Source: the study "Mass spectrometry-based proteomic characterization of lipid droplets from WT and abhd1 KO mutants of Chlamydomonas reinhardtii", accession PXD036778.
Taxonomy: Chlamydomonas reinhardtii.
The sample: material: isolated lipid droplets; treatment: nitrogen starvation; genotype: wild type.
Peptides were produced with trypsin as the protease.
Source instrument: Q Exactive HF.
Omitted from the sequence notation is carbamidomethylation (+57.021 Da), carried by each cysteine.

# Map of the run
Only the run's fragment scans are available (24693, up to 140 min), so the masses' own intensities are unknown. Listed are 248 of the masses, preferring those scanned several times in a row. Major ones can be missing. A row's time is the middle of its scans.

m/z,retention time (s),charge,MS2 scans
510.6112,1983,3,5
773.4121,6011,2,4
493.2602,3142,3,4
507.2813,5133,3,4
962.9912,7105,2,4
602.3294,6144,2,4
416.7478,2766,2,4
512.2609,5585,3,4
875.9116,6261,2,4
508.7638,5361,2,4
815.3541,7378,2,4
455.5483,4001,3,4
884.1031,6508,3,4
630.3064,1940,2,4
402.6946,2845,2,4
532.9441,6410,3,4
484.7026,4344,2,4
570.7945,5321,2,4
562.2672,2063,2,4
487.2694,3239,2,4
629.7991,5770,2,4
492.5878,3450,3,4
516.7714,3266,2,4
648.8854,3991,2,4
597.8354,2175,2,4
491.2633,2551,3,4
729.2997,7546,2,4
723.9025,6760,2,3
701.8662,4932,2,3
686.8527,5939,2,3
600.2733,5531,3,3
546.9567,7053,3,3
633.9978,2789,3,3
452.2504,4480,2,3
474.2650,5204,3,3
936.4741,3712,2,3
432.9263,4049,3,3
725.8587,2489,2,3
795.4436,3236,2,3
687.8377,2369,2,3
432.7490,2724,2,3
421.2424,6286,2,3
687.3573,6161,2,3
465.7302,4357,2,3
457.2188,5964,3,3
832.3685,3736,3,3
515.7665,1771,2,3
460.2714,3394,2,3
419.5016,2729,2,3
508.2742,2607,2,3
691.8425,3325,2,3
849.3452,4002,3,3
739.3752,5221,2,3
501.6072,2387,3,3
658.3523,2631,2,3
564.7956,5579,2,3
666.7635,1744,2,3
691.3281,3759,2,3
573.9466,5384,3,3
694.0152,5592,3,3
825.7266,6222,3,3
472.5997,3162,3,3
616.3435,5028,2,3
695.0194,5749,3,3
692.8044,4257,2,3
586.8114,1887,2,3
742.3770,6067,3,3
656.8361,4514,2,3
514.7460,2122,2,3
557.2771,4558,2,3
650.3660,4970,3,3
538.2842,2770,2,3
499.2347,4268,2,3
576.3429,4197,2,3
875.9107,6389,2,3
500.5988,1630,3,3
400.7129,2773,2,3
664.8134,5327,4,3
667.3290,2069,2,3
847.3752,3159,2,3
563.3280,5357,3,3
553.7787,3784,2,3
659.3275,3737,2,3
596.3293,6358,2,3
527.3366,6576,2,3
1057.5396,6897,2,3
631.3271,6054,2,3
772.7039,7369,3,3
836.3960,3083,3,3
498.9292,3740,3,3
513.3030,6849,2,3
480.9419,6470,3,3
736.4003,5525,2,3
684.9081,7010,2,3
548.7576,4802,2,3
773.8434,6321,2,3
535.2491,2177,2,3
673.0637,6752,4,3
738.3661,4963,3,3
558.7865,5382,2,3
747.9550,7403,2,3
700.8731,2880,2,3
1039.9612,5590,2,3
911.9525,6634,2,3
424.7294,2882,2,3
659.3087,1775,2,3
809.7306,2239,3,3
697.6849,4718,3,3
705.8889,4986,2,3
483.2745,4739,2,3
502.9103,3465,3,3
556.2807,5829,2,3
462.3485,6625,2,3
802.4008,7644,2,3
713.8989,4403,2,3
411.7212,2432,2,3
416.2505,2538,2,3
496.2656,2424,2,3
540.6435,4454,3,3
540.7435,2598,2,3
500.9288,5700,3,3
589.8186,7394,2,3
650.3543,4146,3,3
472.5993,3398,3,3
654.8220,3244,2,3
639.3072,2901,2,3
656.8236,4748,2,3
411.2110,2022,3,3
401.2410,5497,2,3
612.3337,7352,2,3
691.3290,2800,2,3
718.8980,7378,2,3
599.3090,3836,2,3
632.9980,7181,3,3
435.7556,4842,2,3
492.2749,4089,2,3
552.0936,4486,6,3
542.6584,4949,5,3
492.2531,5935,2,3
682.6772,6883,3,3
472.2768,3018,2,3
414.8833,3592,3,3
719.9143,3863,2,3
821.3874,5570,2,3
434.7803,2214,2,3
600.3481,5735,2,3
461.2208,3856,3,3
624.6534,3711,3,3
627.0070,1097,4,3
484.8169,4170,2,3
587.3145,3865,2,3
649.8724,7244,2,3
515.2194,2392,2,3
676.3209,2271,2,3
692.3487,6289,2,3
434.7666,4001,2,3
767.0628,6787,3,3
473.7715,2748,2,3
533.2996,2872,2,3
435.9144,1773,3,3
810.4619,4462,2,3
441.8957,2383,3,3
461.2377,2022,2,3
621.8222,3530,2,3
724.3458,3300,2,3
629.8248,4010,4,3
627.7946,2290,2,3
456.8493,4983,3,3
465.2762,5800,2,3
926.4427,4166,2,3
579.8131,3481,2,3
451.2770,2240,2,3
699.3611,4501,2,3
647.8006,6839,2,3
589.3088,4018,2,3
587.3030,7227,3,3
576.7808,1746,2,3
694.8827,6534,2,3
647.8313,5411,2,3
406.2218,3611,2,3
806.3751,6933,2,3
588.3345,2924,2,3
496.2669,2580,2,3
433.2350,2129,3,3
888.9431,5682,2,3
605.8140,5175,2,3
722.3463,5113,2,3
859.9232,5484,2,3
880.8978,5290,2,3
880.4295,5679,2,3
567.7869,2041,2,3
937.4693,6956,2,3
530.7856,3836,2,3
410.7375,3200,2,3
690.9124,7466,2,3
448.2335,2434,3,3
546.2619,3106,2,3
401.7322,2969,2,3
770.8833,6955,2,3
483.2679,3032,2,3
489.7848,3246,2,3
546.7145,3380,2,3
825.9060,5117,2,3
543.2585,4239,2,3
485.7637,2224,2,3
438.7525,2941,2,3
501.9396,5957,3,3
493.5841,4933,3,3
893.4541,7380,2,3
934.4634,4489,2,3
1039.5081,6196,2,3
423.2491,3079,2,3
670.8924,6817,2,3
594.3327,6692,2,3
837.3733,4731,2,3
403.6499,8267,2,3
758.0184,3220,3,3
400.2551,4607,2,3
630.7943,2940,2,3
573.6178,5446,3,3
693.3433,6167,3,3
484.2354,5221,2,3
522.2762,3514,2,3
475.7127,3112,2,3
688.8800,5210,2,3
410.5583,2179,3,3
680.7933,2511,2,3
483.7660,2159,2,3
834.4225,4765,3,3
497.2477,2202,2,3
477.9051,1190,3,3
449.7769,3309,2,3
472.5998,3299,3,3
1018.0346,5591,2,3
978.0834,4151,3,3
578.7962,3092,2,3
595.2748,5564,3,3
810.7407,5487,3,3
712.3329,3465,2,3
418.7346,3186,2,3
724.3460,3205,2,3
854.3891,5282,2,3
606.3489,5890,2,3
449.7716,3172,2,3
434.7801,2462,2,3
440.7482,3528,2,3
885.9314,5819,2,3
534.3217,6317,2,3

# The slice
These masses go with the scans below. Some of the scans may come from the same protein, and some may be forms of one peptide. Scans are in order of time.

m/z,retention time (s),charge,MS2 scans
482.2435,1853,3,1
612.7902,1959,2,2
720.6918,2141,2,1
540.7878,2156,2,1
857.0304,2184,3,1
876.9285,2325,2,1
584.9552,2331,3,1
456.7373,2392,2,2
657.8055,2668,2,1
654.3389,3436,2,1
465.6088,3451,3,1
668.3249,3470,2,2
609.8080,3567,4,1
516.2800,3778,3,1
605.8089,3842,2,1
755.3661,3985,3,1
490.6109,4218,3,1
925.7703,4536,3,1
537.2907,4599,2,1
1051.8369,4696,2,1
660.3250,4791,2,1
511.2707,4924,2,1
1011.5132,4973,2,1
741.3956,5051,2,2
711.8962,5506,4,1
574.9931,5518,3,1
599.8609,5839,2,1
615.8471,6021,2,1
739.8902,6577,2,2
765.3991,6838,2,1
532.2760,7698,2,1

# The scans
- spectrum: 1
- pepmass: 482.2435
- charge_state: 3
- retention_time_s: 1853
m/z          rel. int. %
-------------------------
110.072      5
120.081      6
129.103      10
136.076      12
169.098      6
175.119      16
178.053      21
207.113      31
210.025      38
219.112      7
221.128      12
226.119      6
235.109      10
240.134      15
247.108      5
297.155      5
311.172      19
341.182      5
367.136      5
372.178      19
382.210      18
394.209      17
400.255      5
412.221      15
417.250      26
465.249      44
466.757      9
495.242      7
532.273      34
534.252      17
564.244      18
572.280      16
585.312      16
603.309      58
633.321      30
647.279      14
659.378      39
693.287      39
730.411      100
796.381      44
Interpreted peaks:
110.072  imm. H
120.081  imm. F
175.119  y1
221.128  a2
367.136  internal-HND
372.178  b6++
417.250  y3
532.273  y4
603.309  y5
Sequence: TFKHNDVADLER
Est. probability: 90%

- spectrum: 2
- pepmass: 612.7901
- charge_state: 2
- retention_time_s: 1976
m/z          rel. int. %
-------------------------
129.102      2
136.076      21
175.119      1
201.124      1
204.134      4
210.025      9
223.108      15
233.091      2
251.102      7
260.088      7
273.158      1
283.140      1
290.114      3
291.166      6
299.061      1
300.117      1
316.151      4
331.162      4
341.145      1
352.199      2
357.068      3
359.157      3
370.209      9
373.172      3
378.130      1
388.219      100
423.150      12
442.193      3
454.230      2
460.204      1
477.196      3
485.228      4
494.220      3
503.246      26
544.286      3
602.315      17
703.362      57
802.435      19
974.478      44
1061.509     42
Interpreted peaks:
129.102  y1-H2O
136.076  imm. Y
201.124  internal-VT
204.134  y2
223.108  a2
233.091  b2-H2O
251.102  b2
260.088  internal-SGD
273.158  y3-H2O
290.114  b3-H2O
291.166  y3
300.117  internal-DPS
316.151  internal-DVT
359.157  internal-SGDV
370.209  y4-H2O
373.172  internal-GDVT
388.219  y4
423.150  b4
503.246  y5
602.315  y6
703.362  y7
802.435  y8
974.478  y10
1061.509  y11
Sequence: YSGDVTVDPSGK
Est. probability: 99%

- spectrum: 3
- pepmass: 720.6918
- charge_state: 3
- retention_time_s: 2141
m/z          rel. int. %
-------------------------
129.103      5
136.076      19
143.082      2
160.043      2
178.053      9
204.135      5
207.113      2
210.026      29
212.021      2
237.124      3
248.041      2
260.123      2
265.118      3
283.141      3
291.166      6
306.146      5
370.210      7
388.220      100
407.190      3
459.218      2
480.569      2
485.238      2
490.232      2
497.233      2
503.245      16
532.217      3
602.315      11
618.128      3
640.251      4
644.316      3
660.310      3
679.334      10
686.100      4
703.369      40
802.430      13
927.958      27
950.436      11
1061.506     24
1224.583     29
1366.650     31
Against scan 2, this peptide measures about 935.49 Da heavier. The peaks in common include that scan's y2, y3, y4, y5, y6, y7, y8 and y11.
Interpreted peaks:
129.103  y1-H2O
136.076  imm. Y
143.082  b2
204.135  y2
237.124  internal-YT-CO
260.123  internal-TTG
265.118  internal-YT
291.166  y3
306.146  b3
370.210  y4-H2O
388.220  y4
407.190  b4
485.238  y5-H2O
490.232  b5-H2O
503.245  y5
602.315  y6
703.369  y7
802.430  y8
927.958  y18++
1061.506  y11
1224.583  y12
Sequence: AAYTTGDKKYSGDVTVDPSGK
Est. probability: 90%

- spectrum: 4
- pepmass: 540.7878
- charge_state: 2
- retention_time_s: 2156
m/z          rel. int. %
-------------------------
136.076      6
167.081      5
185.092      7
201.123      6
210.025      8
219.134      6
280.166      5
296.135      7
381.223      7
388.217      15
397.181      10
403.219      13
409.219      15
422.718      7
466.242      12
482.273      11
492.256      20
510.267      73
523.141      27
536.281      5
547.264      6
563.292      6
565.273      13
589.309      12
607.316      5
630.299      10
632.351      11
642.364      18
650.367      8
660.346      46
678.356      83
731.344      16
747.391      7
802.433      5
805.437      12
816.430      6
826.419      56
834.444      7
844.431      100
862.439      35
Interpreted peaks:
167.081  internal-PS-H2O
185.092  internal-PS
201.123  y2-H2O
219.134  y2
296.135  internal-TGH
381.223  a4
397.181  internal-TGHT
403.219  y4
409.219  b4
422.718  b9-H2O++
482.273  a5
492.256  b5-H2O
510.267  b5
589.309  b6-H2O
607.316  b6
660.346  b7-H2O
678.356  b7
834.444  a9
844.431  b9-H2O
862.439  b9
Sequence: LTGHTPAPSLS
Est. probability: 99%

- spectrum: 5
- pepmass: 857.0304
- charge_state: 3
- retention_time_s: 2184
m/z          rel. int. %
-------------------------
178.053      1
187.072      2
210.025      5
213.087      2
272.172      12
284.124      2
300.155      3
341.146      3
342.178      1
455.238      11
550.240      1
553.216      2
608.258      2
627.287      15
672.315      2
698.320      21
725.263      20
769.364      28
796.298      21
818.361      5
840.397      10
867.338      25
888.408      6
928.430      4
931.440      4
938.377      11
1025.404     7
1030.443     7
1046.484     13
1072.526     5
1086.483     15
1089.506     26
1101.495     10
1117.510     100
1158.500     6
Interpreted peaks:
187.072  b2
213.087  internal-PD
272.172  y2
284.124  internal-APD
300.155  b3
341.146  internal-GAPD
455.238  y4-H3PO4
553.216  y4
627.287  y6-H3PO4
698.320  y7-H3PO4
725.263  y6
769.364  y8-H3PO4
796.298  y7
840.397  y9-H3PO4
867.338  y8
888.408  b8
938.377  y9
1025.404  y10
1046.484  b10
1086.483  y23-H3PO4++
1117.510  b11
Sequence: DAISETDRTGAPDAGSSAAAGDNS(ph)PR
Est. probability: 90%

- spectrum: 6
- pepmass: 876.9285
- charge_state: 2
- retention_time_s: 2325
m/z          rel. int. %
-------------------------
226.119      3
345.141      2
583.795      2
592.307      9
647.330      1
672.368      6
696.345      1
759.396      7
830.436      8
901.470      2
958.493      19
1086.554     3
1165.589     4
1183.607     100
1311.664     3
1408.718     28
Interpreted peaks:
226.119  internal-QP
345.141  b3
583.795  y12-NH3++
592.307  y12++
647.330  y13-H2O++
672.368  y6
696.345  y14-NH3++
759.396  y7
830.436  y8
901.470  y9
958.493  y10
1086.554  y11
1165.589  y12-H2O
1183.607  y12
1311.664  y13
1408.718  y14
Sequence: SEQPQPQGAASPSALER
Est. probability: 99%

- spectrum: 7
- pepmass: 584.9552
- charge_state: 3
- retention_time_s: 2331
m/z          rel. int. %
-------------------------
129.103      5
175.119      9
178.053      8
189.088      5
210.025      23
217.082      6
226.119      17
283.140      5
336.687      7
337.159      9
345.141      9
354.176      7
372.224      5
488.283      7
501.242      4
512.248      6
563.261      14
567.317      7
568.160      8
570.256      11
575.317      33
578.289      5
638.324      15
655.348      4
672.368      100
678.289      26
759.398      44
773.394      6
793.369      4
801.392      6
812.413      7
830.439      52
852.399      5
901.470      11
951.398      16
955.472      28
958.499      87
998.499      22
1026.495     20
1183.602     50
The same neutral mass as scan 6, in a different charge state and at about the same time. The peaks in common include that scan's b3, y6, y7, y8, y9, y10 and y12.
Interpreted peaks:
175.119  y1
189.088  a2
217.082  b2
226.119  internal-QP
283.140  internal-PQG
336.687  y6++
345.141  b3
354.176  internal-QPQ
488.283  y4
512.248  internal-PQGAAS
570.256  b5
575.317  y5
655.348  y6-NH3
672.368  y6
759.398  y7
830.439  y8
901.470  y9
958.499  y10
1183.602  y12
Sequence: SEQPQPQGAASPSALER
Est. probability: 99%

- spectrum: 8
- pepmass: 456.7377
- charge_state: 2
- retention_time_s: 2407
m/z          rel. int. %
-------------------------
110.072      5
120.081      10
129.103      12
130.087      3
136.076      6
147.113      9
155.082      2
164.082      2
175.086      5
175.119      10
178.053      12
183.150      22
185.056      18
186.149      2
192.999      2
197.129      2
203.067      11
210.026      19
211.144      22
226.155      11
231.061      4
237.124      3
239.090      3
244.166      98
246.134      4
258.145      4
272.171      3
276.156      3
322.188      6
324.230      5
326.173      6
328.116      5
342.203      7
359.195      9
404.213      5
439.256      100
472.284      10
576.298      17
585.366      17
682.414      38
Interpreted peaks:
129.103  y1-H2O
130.087  y1-NH3
147.113  y1
203.067  a2
226.155  y2-H2O
231.061  b2
244.166  y2
324.230  internal-PII
326.173  internal-DPI
328.116  b3
342.203  internal-IID
359.195  y3
439.256  internal-DPII
472.284  y4
585.366  y5
682.414  y6
Sequence: DDPIIDPK
Est. probability: 99%

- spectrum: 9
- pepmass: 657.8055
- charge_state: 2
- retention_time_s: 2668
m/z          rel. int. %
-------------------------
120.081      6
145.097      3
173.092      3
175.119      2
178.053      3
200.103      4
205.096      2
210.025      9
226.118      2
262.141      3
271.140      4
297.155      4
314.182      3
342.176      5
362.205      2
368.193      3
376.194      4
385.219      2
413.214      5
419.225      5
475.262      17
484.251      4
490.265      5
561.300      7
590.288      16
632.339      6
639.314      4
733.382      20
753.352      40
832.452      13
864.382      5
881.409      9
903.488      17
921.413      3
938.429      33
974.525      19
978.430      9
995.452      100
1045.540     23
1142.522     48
Interpreted peaks:
120.081  imm. F
145.097  a2
173.092  b2
175.119  y1
205.096  internal-FG
376.194  y3
475.262  y4
590.288  y5
753.352  y6
864.382  y7-NH3
881.409  y7
921.413  b9-H2O
938.429  y8
978.430  y9-NH3
995.452  y9
1142.522  y10
Sequence: TAFGGQYDVNSR
Est. probability: 99%
Probable co-eluting peptide: GAAAAAAVTAAAGSAGK [z=2] - b3 200.103, b4 271.140, b5 342.176, y4 362.205, b6 413.214, y5 419.225, b7 484.251, y6 490.265, y7 561.300, y8 632.339, y9 733.382, y10 832.452, y11 903.488, y12 974.525

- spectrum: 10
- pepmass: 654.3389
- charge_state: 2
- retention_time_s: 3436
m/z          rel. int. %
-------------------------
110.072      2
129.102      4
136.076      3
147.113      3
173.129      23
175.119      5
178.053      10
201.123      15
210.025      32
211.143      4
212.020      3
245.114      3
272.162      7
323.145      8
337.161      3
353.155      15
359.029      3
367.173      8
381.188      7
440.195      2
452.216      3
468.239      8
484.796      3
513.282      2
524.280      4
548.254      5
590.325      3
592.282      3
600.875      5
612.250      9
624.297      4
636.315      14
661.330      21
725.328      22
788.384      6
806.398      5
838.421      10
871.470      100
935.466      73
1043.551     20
Interpreted peaks:
129.102  y1-H2O
147.113  y1
173.129  a2
201.123  b2
272.162  b3
452.216  y4
468.239  y8++
548.254  y5-CH4SO
612.250  y5
661.330  y6-CH4SO
725.328  y6
838.421  y7
871.470  y8-CH4SO
935.466  y8
1043.551  y10-CH4SO
Sequence: TVATPLLCM(ox)SAK
Est. probability: 99%

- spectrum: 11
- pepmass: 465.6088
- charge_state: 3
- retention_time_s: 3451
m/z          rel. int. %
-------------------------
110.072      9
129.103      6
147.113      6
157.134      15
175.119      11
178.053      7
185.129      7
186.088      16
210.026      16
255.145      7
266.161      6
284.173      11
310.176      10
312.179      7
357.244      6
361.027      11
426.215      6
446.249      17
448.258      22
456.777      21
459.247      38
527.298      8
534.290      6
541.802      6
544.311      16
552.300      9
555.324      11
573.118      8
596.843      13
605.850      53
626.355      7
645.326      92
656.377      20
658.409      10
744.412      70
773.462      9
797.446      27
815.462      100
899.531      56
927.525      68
Interpreted peaks:
110.072  imm. H
129.103  y1-H2O
147.113  y1
157.134  a2
185.129  b2
255.145  b5-H2O++
266.161  y2-H2O
284.173  y2
527.298  b5
555.324  y5
596.843  y11-H2O++
605.850  y11++
626.355  b6
656.377  y6
Sequence: ALADRVITASLHK
Est. probability: 99%

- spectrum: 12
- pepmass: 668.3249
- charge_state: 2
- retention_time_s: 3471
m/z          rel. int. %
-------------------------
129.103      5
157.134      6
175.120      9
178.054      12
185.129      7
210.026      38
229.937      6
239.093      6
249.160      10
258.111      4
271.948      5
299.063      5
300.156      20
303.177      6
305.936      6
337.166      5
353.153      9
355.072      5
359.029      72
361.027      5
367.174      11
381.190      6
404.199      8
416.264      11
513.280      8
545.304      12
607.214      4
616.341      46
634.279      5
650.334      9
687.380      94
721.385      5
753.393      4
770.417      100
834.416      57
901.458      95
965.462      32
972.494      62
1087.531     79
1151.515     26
Interpreted peaks:
157.134  a2
175.120  y1
185.129  b2
258.111  internal-ADA
300.156  b3
303.177  y2
416.264  y3
545.304  y4
616.341  y5
687.380  y6
770.417  y7-CH4SO
834.416  y7
901.458  y8-CH4SO
965.462  y8
972.494  y9-CH4SO
1151.515  y10
Sequence: LADAMM(ox)AAELQR
Est. probability: 98%

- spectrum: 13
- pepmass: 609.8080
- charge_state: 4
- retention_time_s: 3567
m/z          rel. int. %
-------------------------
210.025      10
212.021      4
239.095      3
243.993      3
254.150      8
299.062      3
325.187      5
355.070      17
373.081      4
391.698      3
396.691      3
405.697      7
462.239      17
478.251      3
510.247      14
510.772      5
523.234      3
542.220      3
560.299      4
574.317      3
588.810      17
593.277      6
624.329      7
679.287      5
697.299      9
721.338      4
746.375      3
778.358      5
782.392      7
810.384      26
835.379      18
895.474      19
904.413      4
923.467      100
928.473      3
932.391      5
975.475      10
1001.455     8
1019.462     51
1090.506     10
Interpreted peaks:
254.150  internal-PVG
325.187  internal-PVGA
396.691  b8-H2O++
405.697  b8++
462.239  b9++
478.251  y4
523.234  b5
560.299  b11++
588.810  b12++
593.277  y5
624.329  b13++
679.287  b7-H2O
697.299  b7
721.338  y7
778.358  y8
782.392  a8
810.384  b8
835.379  y9
895.474  a9
923.467  b9
1001.455  y11-H2O
1019.462  y11
1090.506  y12
Sequence: RGHGDSSLLPVGAVAPSGGGADETTK
Est. probability: 99%

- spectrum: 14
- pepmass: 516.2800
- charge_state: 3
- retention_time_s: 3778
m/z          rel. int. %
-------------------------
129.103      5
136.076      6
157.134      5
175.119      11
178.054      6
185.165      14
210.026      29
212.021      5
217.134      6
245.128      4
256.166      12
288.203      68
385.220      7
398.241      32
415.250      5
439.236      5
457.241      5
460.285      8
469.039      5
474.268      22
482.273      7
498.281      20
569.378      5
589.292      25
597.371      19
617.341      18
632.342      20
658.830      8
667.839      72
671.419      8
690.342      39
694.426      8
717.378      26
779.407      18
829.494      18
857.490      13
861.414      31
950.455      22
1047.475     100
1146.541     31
Interpreted peaks:
136.076  imm. Y
175.119  y1
185.165  a2
288.203  y2
385.220  y3-H2O
457.241  y4-NH3
474.268  y4
482.273  internal-VREP
569.378  a5
589.292  y5
597.371  b5
658.830  y11-H2O++
667.839  y11++
690.342  y6
694.426  b6
717.378  y12++
829.494  a7
857.490  b7
950.455  y8
Sequence: LVVREPYTDADLR
Est. probability: 99%

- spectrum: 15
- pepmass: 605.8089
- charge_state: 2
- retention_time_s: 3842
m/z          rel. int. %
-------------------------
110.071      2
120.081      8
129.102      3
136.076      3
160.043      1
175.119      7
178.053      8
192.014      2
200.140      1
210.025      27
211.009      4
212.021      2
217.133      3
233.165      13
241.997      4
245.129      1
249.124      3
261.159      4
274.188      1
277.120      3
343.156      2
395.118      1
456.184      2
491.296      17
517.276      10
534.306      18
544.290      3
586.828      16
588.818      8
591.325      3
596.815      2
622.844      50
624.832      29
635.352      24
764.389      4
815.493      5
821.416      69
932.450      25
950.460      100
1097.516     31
Interpreted peaks:
120.081  imm. F
136.076  imm. Y
175.119  y1
233.165  a2
249.124  internal-FE-CO
261.159  b2
274.188  y2
277.120  internal-FE
517.276  y4-NH3
534.306  y4
635.352  y5
764.389  y6
821.416  y7
932.450  y8-H2O
950.460  y8
1097.516  y9
Sequence: IFEGETPYVR
Est. probability: 99%

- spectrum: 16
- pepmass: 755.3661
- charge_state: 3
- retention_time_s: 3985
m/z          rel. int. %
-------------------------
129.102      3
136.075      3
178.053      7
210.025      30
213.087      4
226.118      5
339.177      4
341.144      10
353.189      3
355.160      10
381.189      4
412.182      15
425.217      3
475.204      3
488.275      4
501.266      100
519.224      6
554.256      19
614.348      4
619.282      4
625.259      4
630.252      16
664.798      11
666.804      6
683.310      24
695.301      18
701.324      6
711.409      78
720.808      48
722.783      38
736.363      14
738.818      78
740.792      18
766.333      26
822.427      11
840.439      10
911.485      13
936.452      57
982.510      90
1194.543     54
Interpreted peaks:
129.102  y1-H2O
213.087  internal-PD
226.118  internal-PQ
341.144  internal-PDQ
355.160  b4
412.182  internal-APDQ
501.266  y4
554.256  b6
614.348  y5
630.252  internal-PDAAM(ox)Q
711.409  y6
766.333  b8
822.427  y7-H2O
840.439  y7
911.485  y8
982.510  y9
Sequence: AAPDQAPDAAM(ox)QVAAEPLPQEK
Est. probability: 90%

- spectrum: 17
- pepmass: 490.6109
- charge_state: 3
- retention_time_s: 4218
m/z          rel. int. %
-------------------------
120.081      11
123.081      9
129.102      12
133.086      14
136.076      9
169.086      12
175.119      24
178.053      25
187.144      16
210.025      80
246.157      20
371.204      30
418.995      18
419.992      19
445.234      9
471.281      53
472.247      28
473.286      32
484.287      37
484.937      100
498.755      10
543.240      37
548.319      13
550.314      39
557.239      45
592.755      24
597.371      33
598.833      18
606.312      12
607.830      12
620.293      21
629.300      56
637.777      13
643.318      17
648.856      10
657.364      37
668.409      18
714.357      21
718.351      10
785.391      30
Interpreted peaks:
120.081  b2-NH3++
175.119  y1
246.157  y2
371.204  b3
484.287  b4
484.937  precursor-NH3+++
548.319  b10++
550.314  y10++
597.371  b5
607.830  y11++
643.318  y5-NH3
648.856  y12-NH3++
657.364  y12++
668.409  b6
714.357  y6-NH3
785.391  y7-NH3
Sequence: RVDLLAAAEREAR
Est. probability: 99%

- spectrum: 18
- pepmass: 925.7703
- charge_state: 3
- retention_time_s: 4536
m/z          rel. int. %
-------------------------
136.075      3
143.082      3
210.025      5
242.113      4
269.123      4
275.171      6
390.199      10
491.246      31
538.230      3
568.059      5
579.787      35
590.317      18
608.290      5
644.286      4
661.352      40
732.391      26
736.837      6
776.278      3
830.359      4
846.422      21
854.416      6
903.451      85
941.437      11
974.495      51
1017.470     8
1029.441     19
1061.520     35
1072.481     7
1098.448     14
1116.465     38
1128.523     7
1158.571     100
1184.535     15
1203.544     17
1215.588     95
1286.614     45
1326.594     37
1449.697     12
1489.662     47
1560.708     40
Interpreted peaks:
136.075  imm. Y
143.082  b2
242.113  internal-GPS
269.123  b4-H2O
275.171  y3
390.199  y4
491.246  y5
579.787  y13++
590.317  y6
608.290  y14++
661.352  y7
732.391  y8
736.837  b15-NH3++
846.422  y9
903.451  y10
974.495  y11
1029.441  b11
1061.520  y12
1098.448  b12-H2O
1116.465  b12
1158.571  y13
1184.535  b26-H2O++
1215.588  y14
1286.614  y15
1326.594  b14
1449.697  y16
1489.662  b15
1560.708  b16
Sequence: AAGSADGNTFHSPLYAGPSAGNAAVTDAGK
Est. probability: 99%

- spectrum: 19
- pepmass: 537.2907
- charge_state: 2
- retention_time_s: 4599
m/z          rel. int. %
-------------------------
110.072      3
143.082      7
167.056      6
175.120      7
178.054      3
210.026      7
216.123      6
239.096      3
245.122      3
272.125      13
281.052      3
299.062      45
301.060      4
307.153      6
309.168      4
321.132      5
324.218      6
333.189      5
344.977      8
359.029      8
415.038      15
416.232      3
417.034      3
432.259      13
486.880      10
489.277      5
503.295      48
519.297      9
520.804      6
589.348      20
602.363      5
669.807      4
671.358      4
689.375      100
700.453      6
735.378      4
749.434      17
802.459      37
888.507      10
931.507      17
Interpreted peaks:
143.082  b2
175.120  y1
245.122  y2-NH3
272.125  b3
333.189  y3
432.259  y4
503.295  y5
671.358  y6-H2O
689.375  y6
802.459  y7
931.507  y8
Sequence: AAELWAVASR
Est. probability: 99%

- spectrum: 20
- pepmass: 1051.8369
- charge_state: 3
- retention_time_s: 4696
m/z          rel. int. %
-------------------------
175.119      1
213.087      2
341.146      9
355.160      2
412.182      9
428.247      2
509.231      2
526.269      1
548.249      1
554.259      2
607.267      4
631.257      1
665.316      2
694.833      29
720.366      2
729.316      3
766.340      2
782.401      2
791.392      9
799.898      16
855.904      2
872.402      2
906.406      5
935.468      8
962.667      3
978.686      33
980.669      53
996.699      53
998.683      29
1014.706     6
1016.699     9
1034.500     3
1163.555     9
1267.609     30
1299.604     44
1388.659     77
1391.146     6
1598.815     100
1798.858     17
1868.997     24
Interpreted peaks:
175.119  y1
213.087  internal-PD
341.146  internal-PDQ
355.160  b4
412.182  internal-APDQ
428.247  internal-KDAI
509.231  internal-PDQAP
554.259  b6
607.267  y5
694.833  y12++
720.366  y6
766.340  b8
791.392  y7
799.898  y14++
855.904  y15-NH3++
906.406  y8
935.468  y17++
1034.500  y9
1163.555  y10
1299.604  y24++
1388.659  y12
1598.815  y14
1798.858  y16
Sequence: AAPDQAPDAAM(ox)QVAAEPLPQEKDAISETDR as its M+2 isotope
Est. probability: 90%

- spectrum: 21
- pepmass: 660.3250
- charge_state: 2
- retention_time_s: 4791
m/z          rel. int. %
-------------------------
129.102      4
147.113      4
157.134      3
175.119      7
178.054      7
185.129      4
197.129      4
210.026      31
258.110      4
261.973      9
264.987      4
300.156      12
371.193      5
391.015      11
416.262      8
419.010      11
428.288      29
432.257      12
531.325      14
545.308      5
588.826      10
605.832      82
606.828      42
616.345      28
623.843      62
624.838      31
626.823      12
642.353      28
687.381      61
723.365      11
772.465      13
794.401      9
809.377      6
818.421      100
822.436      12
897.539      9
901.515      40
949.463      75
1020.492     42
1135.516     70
Compared with scan 12, this peptide measures about 16.00 Da lighter. Recurring here: that scan's b2, b3, y1, y3, y4, y5 and y6. Moved by the same mass: that scan's y7 to 818.421, y8 to 949.463, y10 to 1135.516.
Interpreted peaks:
157.134  a2
175.119  y1
185.129  b2
258.110  internal-ADA
300.156  b3
371.193  b4
416.262  y3
545.308  y4
616.345  y5
687.381  y6
818.421  y7
949.463  y8
1020.492  y9
1135.516  y10
Sequence: LADAMMAAELQR
Est. probability: 99%

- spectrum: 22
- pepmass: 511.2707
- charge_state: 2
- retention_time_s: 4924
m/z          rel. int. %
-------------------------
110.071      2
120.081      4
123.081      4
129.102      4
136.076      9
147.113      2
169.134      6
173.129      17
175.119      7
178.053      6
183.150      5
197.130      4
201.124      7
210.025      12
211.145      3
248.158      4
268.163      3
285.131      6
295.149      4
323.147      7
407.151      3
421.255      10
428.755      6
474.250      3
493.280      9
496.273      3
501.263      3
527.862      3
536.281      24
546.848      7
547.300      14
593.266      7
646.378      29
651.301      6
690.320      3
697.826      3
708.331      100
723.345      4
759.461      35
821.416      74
Interpreted peaks:
120.081  imm. F
173.129  a2
175.119  y1
201.124  b2
421.255  y3
536.281  y4
651.301  y5
690.320  y6-H2O
708.331  y6
821.416  y7
Sequence: SLIGDDFVR
Est. probability: 99%

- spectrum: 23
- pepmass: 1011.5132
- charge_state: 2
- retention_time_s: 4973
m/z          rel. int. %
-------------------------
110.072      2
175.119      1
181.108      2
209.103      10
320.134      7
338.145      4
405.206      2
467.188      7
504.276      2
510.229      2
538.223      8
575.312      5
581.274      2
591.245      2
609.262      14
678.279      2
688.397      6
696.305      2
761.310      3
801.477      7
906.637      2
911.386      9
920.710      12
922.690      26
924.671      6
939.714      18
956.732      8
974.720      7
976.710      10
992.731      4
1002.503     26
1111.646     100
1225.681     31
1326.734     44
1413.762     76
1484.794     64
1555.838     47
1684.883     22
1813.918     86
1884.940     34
Interpreted peaks:
110.072  imm. H
175.119  y1
181.108  a2
209.103  b2
320.134  b3-H2O
338.145  b3
405.206  y3
467.188  b4
504.276  y4
510.229  a5
538.223  b5
575.312  y5
591.245  b6-H2O
609.262  b6
678.279  b7-H2O
688.397  y6
801.477  y7
911.386  b9
1002.503  precursor-H2O++
1111.646  y10
1225.681  y11
1326.734  y12
1413.762  y13
1484.794  y14
1555.838  y15
1684.883  y16
1813.918  y17
1884.940  y18
Sequence: HAEEAASTNPNVILAVTER
Est. probability: 99%

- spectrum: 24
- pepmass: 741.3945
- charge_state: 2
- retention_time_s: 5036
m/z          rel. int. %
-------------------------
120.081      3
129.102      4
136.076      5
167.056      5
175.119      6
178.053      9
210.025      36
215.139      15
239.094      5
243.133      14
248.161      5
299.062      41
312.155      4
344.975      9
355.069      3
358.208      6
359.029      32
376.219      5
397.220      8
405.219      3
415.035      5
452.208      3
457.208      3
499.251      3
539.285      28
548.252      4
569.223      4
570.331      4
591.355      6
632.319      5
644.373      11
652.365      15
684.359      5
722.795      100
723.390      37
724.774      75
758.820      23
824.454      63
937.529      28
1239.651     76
Interpreted peaks:
129.102  y1-H2O
136.076  imm. Y
215.139  a2
243.133  b2
248.161  y2
312.155  b3-H2O
358.208  y3-H2O
376.219  y3
539.285  y4
652.365  y5
723.390  y6
824.454  y7
937.529  y8
1239.651  y12
Sequence: LESSGALTALYQTK
Est. probability: 99%

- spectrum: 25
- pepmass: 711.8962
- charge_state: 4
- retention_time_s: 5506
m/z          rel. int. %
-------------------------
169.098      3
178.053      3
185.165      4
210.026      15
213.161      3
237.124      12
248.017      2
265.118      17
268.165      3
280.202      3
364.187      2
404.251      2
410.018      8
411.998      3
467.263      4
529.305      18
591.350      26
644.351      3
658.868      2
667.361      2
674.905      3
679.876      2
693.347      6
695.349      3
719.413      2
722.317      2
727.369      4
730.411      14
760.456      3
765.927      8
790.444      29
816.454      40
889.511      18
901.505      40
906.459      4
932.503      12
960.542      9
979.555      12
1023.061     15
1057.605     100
Interpreted peaks:
185.165  a2
213.161  b2
404.251  y4
679.876  y13++
730.411  y14++
760.456  y7
765.927  y15++
816.454  y16++
901.505  y18++
932.503  y9
979.555  y20++
1023.061  y21++
Sequence: LVINSTTASGVGITATAVQKGDKLDASVK
Est. probability: 90%
Probable co-eluting peptide: TYVPAVAQPYIAK [z=2] - b2 265.118, b3 364.187, y5 591.350, y6 719.413, y7 790.444, y8 889.511, y10 1057.605

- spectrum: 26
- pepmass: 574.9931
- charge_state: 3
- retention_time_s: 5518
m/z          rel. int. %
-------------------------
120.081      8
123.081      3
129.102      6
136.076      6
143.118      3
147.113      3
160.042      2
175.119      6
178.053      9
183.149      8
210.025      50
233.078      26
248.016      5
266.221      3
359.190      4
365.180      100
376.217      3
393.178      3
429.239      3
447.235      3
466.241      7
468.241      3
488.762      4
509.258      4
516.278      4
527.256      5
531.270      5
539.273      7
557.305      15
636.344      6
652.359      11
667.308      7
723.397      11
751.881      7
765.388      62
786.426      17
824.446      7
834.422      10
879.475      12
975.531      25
Relative to scan 24, the neutral mass is about 241.18 Da heavier. The peaks in common include scan 24's y3, y4, y5, y6 and y7.
Interpreted peaks:
129.102  y1-H2O
136.076  imm. Y
147.113  y1
359.190  y3-NH3
376.217  y3
539.273  y4
652.359  y5
723.397  y6
786.426  b8
824.446  y7
Sequence: LKLESSGALTALYQTK
Est. probability: 90%

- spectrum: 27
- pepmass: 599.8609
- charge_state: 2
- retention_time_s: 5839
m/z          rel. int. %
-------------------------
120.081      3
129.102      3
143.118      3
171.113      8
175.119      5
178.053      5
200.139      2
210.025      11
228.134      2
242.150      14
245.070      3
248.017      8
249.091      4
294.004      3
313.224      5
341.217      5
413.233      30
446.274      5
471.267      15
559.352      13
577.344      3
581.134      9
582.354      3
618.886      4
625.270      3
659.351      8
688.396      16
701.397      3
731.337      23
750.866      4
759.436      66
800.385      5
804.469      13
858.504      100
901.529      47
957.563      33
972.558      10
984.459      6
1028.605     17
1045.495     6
Interpreted peaks:
143.118  a2
171.113  b2
175.119  y1
242.150  b3
313.224  a4
341.217  b4
446.274  y4
559.352  y5
688.396  y6
759.436  y7
858.504  y8
957.563  y9
1028.605  y10
Sequence: VAAVVAELGLTR
Est. probability: 99%

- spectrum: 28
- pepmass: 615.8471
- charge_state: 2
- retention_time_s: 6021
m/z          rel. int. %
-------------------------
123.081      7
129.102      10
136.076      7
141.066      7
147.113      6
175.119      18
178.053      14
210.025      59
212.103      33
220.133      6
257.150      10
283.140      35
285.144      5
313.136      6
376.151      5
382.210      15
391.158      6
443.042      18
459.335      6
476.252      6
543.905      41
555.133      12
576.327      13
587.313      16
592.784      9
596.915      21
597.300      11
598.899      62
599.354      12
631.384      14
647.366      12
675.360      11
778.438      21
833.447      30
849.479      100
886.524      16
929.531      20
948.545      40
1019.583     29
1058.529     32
Interpreted peaks:
129.102  y1-H2O
141.066  b1
147.113  y1
212.103  b2
283.140  b3
382.210  b4
391.158  internal-AFGD
459.335  y4
631.384  y6
778.438  y7
849.479  y8
948.545  y9
1019.583  y10
Sequence: (carb)-PAAVAFGDIAKK
Est. probability: 85%
Other possibilities: something unlisted (confidence 15%)

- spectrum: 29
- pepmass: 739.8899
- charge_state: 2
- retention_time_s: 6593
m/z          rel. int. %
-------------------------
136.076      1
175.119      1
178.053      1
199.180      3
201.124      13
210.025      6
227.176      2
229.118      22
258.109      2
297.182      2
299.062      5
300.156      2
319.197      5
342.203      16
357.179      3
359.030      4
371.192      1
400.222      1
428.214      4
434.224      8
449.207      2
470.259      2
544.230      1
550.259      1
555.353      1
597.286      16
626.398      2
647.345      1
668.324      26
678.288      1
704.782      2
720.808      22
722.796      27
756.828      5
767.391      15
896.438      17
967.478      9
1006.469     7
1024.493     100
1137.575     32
Interpreted peaks:
136.076  imm. Y
199.180  internal-IL-CO
201.124  a2
227.176  internal-IL
229.118  b2
258.109  internal-GAE
300.156  internal-AEV
319.197  y3
342.203  b3
357.179  internal-GAEV
371.192  internal-LGAE
434.224  y4
597.286  y5
668.324  y6
767.391  y7
896.438  y8
967.478  y9
1024.493  y10
1137.575  y11
Sequence: DILLGAEVAYDTAK
Est. probability: 99%

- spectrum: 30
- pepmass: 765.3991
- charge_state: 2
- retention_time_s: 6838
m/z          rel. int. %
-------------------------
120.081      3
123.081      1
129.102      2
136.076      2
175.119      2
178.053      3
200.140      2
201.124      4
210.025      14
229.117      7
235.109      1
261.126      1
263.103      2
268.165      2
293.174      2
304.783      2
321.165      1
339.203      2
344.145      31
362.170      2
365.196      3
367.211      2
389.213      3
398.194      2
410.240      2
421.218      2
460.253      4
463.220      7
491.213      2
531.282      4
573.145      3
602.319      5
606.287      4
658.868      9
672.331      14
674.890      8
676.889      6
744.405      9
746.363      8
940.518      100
Interpreted peaks:
120.081  imm. F
129.102  y1-H2O
201.124  a2
229.117  b2
235.109  internal-DF-CO
263.103  internal-DF
268.165  internal-PVA
339.203  internal-PVAA
344.145  b3
362.170  internal-DFV
389.213  y5
410.240  internal-PVAAA
460.253  y6
463.220  a4
491.213  b4
531.282  y7
602.319  y8
744.405  y10
940.518  y12
Sequence: DLDFVPVAAAAAGAGGK
Est. probability: 99%

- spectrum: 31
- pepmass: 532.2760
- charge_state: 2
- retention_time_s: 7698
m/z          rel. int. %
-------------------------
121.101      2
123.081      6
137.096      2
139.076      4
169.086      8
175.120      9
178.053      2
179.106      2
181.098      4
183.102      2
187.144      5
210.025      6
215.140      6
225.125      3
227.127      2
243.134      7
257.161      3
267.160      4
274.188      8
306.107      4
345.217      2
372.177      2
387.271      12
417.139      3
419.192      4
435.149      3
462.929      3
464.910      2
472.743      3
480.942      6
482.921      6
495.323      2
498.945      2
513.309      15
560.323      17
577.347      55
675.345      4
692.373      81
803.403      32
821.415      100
Interpreted peaks:
175.120  y1
215.140  a2
225.125  b2-H2O
243.134  b2
372.177  b3
675.345  y5-NH3
692.373  y5
803.403  y6-H2O
821.415  y6
Sequence: LEELM(ox)KER
Est. probability: 75%
Other possibilities: something unlisted (confidence 25%)

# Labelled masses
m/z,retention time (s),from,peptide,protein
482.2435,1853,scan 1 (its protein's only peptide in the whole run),TFKHNDVADLER,serine C-palmitoyltransferase (A0A2K3DVF9) (rests on one peptide)
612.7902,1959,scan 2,YSGDVTVDPSGK,Uncharacterized protein (A8HPF4)
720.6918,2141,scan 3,AAYTTGDKKYSGDVTVDPSGK,Uncharacterized protein (A8HPF4)
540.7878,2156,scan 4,LTGHTPAPSLS,Uncharacterized protein (A0A2K3DHN3)
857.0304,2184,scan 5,DAISETDRTGAPDAGSSAAAGDNS(ph)PR,AB hydrolase-1 domain-containing protein (A0A2K3D4X5)
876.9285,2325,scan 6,SEQPQPQGAASPSALER,AB hydrolase-1 domain-containing protein (A0A2K3D4X5)
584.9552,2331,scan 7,SEQPQPQGAASPSALER,AB hydrolase-1 domain-containing protein (A0A2K3D4X5)
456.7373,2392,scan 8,DDPIIDPK,AB hydrolase-1 domain-containing protein (A0A2K3D4X5)
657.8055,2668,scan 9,TAFGGQYDVNSR,AIG1-type G domain-containing protein (A0A2K3CR90)
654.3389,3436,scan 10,TVATPLLCM(ox)SAK,AB hydrolase-1 domain-containing protein (A0A2K3D4X5)
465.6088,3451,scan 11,ALADRVITASLHK,AB hydrolase-1 domain-containing protein (A0A2K3D4X5)
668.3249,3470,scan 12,LADAMM(ox)AAELQR,Uncharacterized protein (A0A2K3DHN3)
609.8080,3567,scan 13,RGHGDSSLLPVGAVAPSGGGADETTK,AB hydrolase-1 domain-containing protein (A0A2K3D4X5)
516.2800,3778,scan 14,LVVREPYTDADLR,Uncharacterized protein (A0A2K3DHN3)
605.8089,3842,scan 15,IFEGETPYVR,RING-type domain-containing protein (A0A2K3DBC3)
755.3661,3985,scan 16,AAPDQAPDAAM(ox)QVAAEPLPQEK,AB hydrolase-1 domain-containing protein (A0A2K3D4X5)
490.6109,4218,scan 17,RVDLLAAAEREAR,AIG1-type G domain-containing protein (A0A2K3CR90)
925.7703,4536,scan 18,AAGSADGNTFHSPLYAGPSAGNAAVTDAGK,AB hydrolase-1 domain-containing protein (A0A2K3D4X5)
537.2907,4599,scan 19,AAELWAVASR,Uncharacterized protein (A0A2K3DHN3)
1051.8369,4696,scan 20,AAPDQAPDAAM(ox)QVAAEPLPQEKDAISETDR as its M+2 isotope,AB hydrolase-1 domain-containing protein (A0A2K3D4X5)
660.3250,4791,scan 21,LADAMMAAELQR,Uncharacterized protein (A0A2K3DHN3)
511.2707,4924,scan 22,SLIGDDFVR,ABC transporter domain-containing protein (A0A2K3CSF0)
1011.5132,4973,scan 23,HAEEAASTNPNVILAVTER,AB hydrolase-1 domain-containing protein (A0A2K3D4X5)
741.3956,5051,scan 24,LESSGALTALYQTK,Uncharacterized protein (A8HPF4)
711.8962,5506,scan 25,LVINSTTASGVGITATAVQKGDKLDASVK,Uncharacterized protein (A8HPF4)
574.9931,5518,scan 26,LKLESSGALTALYQTK,Uncharacterized protein (A8HPF4)
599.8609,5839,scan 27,VAAVVAELGLTR,ABC transporter domain-containing protein (A0A2K3CSF0)
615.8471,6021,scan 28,(carb)-PAAVAFGDIAKK,Uncharacterized protein (A8HPF4)
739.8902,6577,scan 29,DILLGAEVAYDTAK,Uncharacterized protein (A8HPF4)
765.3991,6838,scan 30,DLDFVPVAAAAAGAGGK,Uncharacterized protein (A0A2K3DX15)
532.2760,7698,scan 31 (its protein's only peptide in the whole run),LEELM(ox)KER (uncertain),"Uncharacterized protein (A0A2K3CV53), if the peptide is right (rests on one peptide)"

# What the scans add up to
- Scans 2, 3, 24, 25, 26, 28 and 29: 7 peptides of Uncharacterized protein (CHLRE_01g013700v5, A8HPF4). These scans cover residues 2-13, 33-82, 146-159 and 234-249 of its 280 residues.
- Scans 4, 12, 14, 19 and 21: 4 peptides of Uncharacterized protein (CHLRE_08g375350v5, A0A2K3DHN3). These scans cover residues 65-77, 296-307 and 442-462 of its 462 residues.
- Scans 5, 6, 7, 8, 10, 11, 13, 16, 18, 20 and 23: 10 peptides of AB hydrolase-1 domain-containing protein (CHLRE_12g532200v5, A0A2K3D4X5). These scans cover residues 19-74, 322-334, 397-416, 420-438, 482-498 and 540-587 of its 668 residues.
- Scans 9 and 17: 2 peptides of AIG1-type G domain-containing protein (CHLRE_17g734300v5, A0A2K3CR90). These scans cover residues 250-262 and 413-424 of its 967 residues.
- Scans 22 and 27: 2 peptides of ABC transporter domain-containing protein (CHLRE_16g693203v5, A0A2K3CSF0). These scans cover residues 1390-1401 and 1405-1413 of its 1868 residues.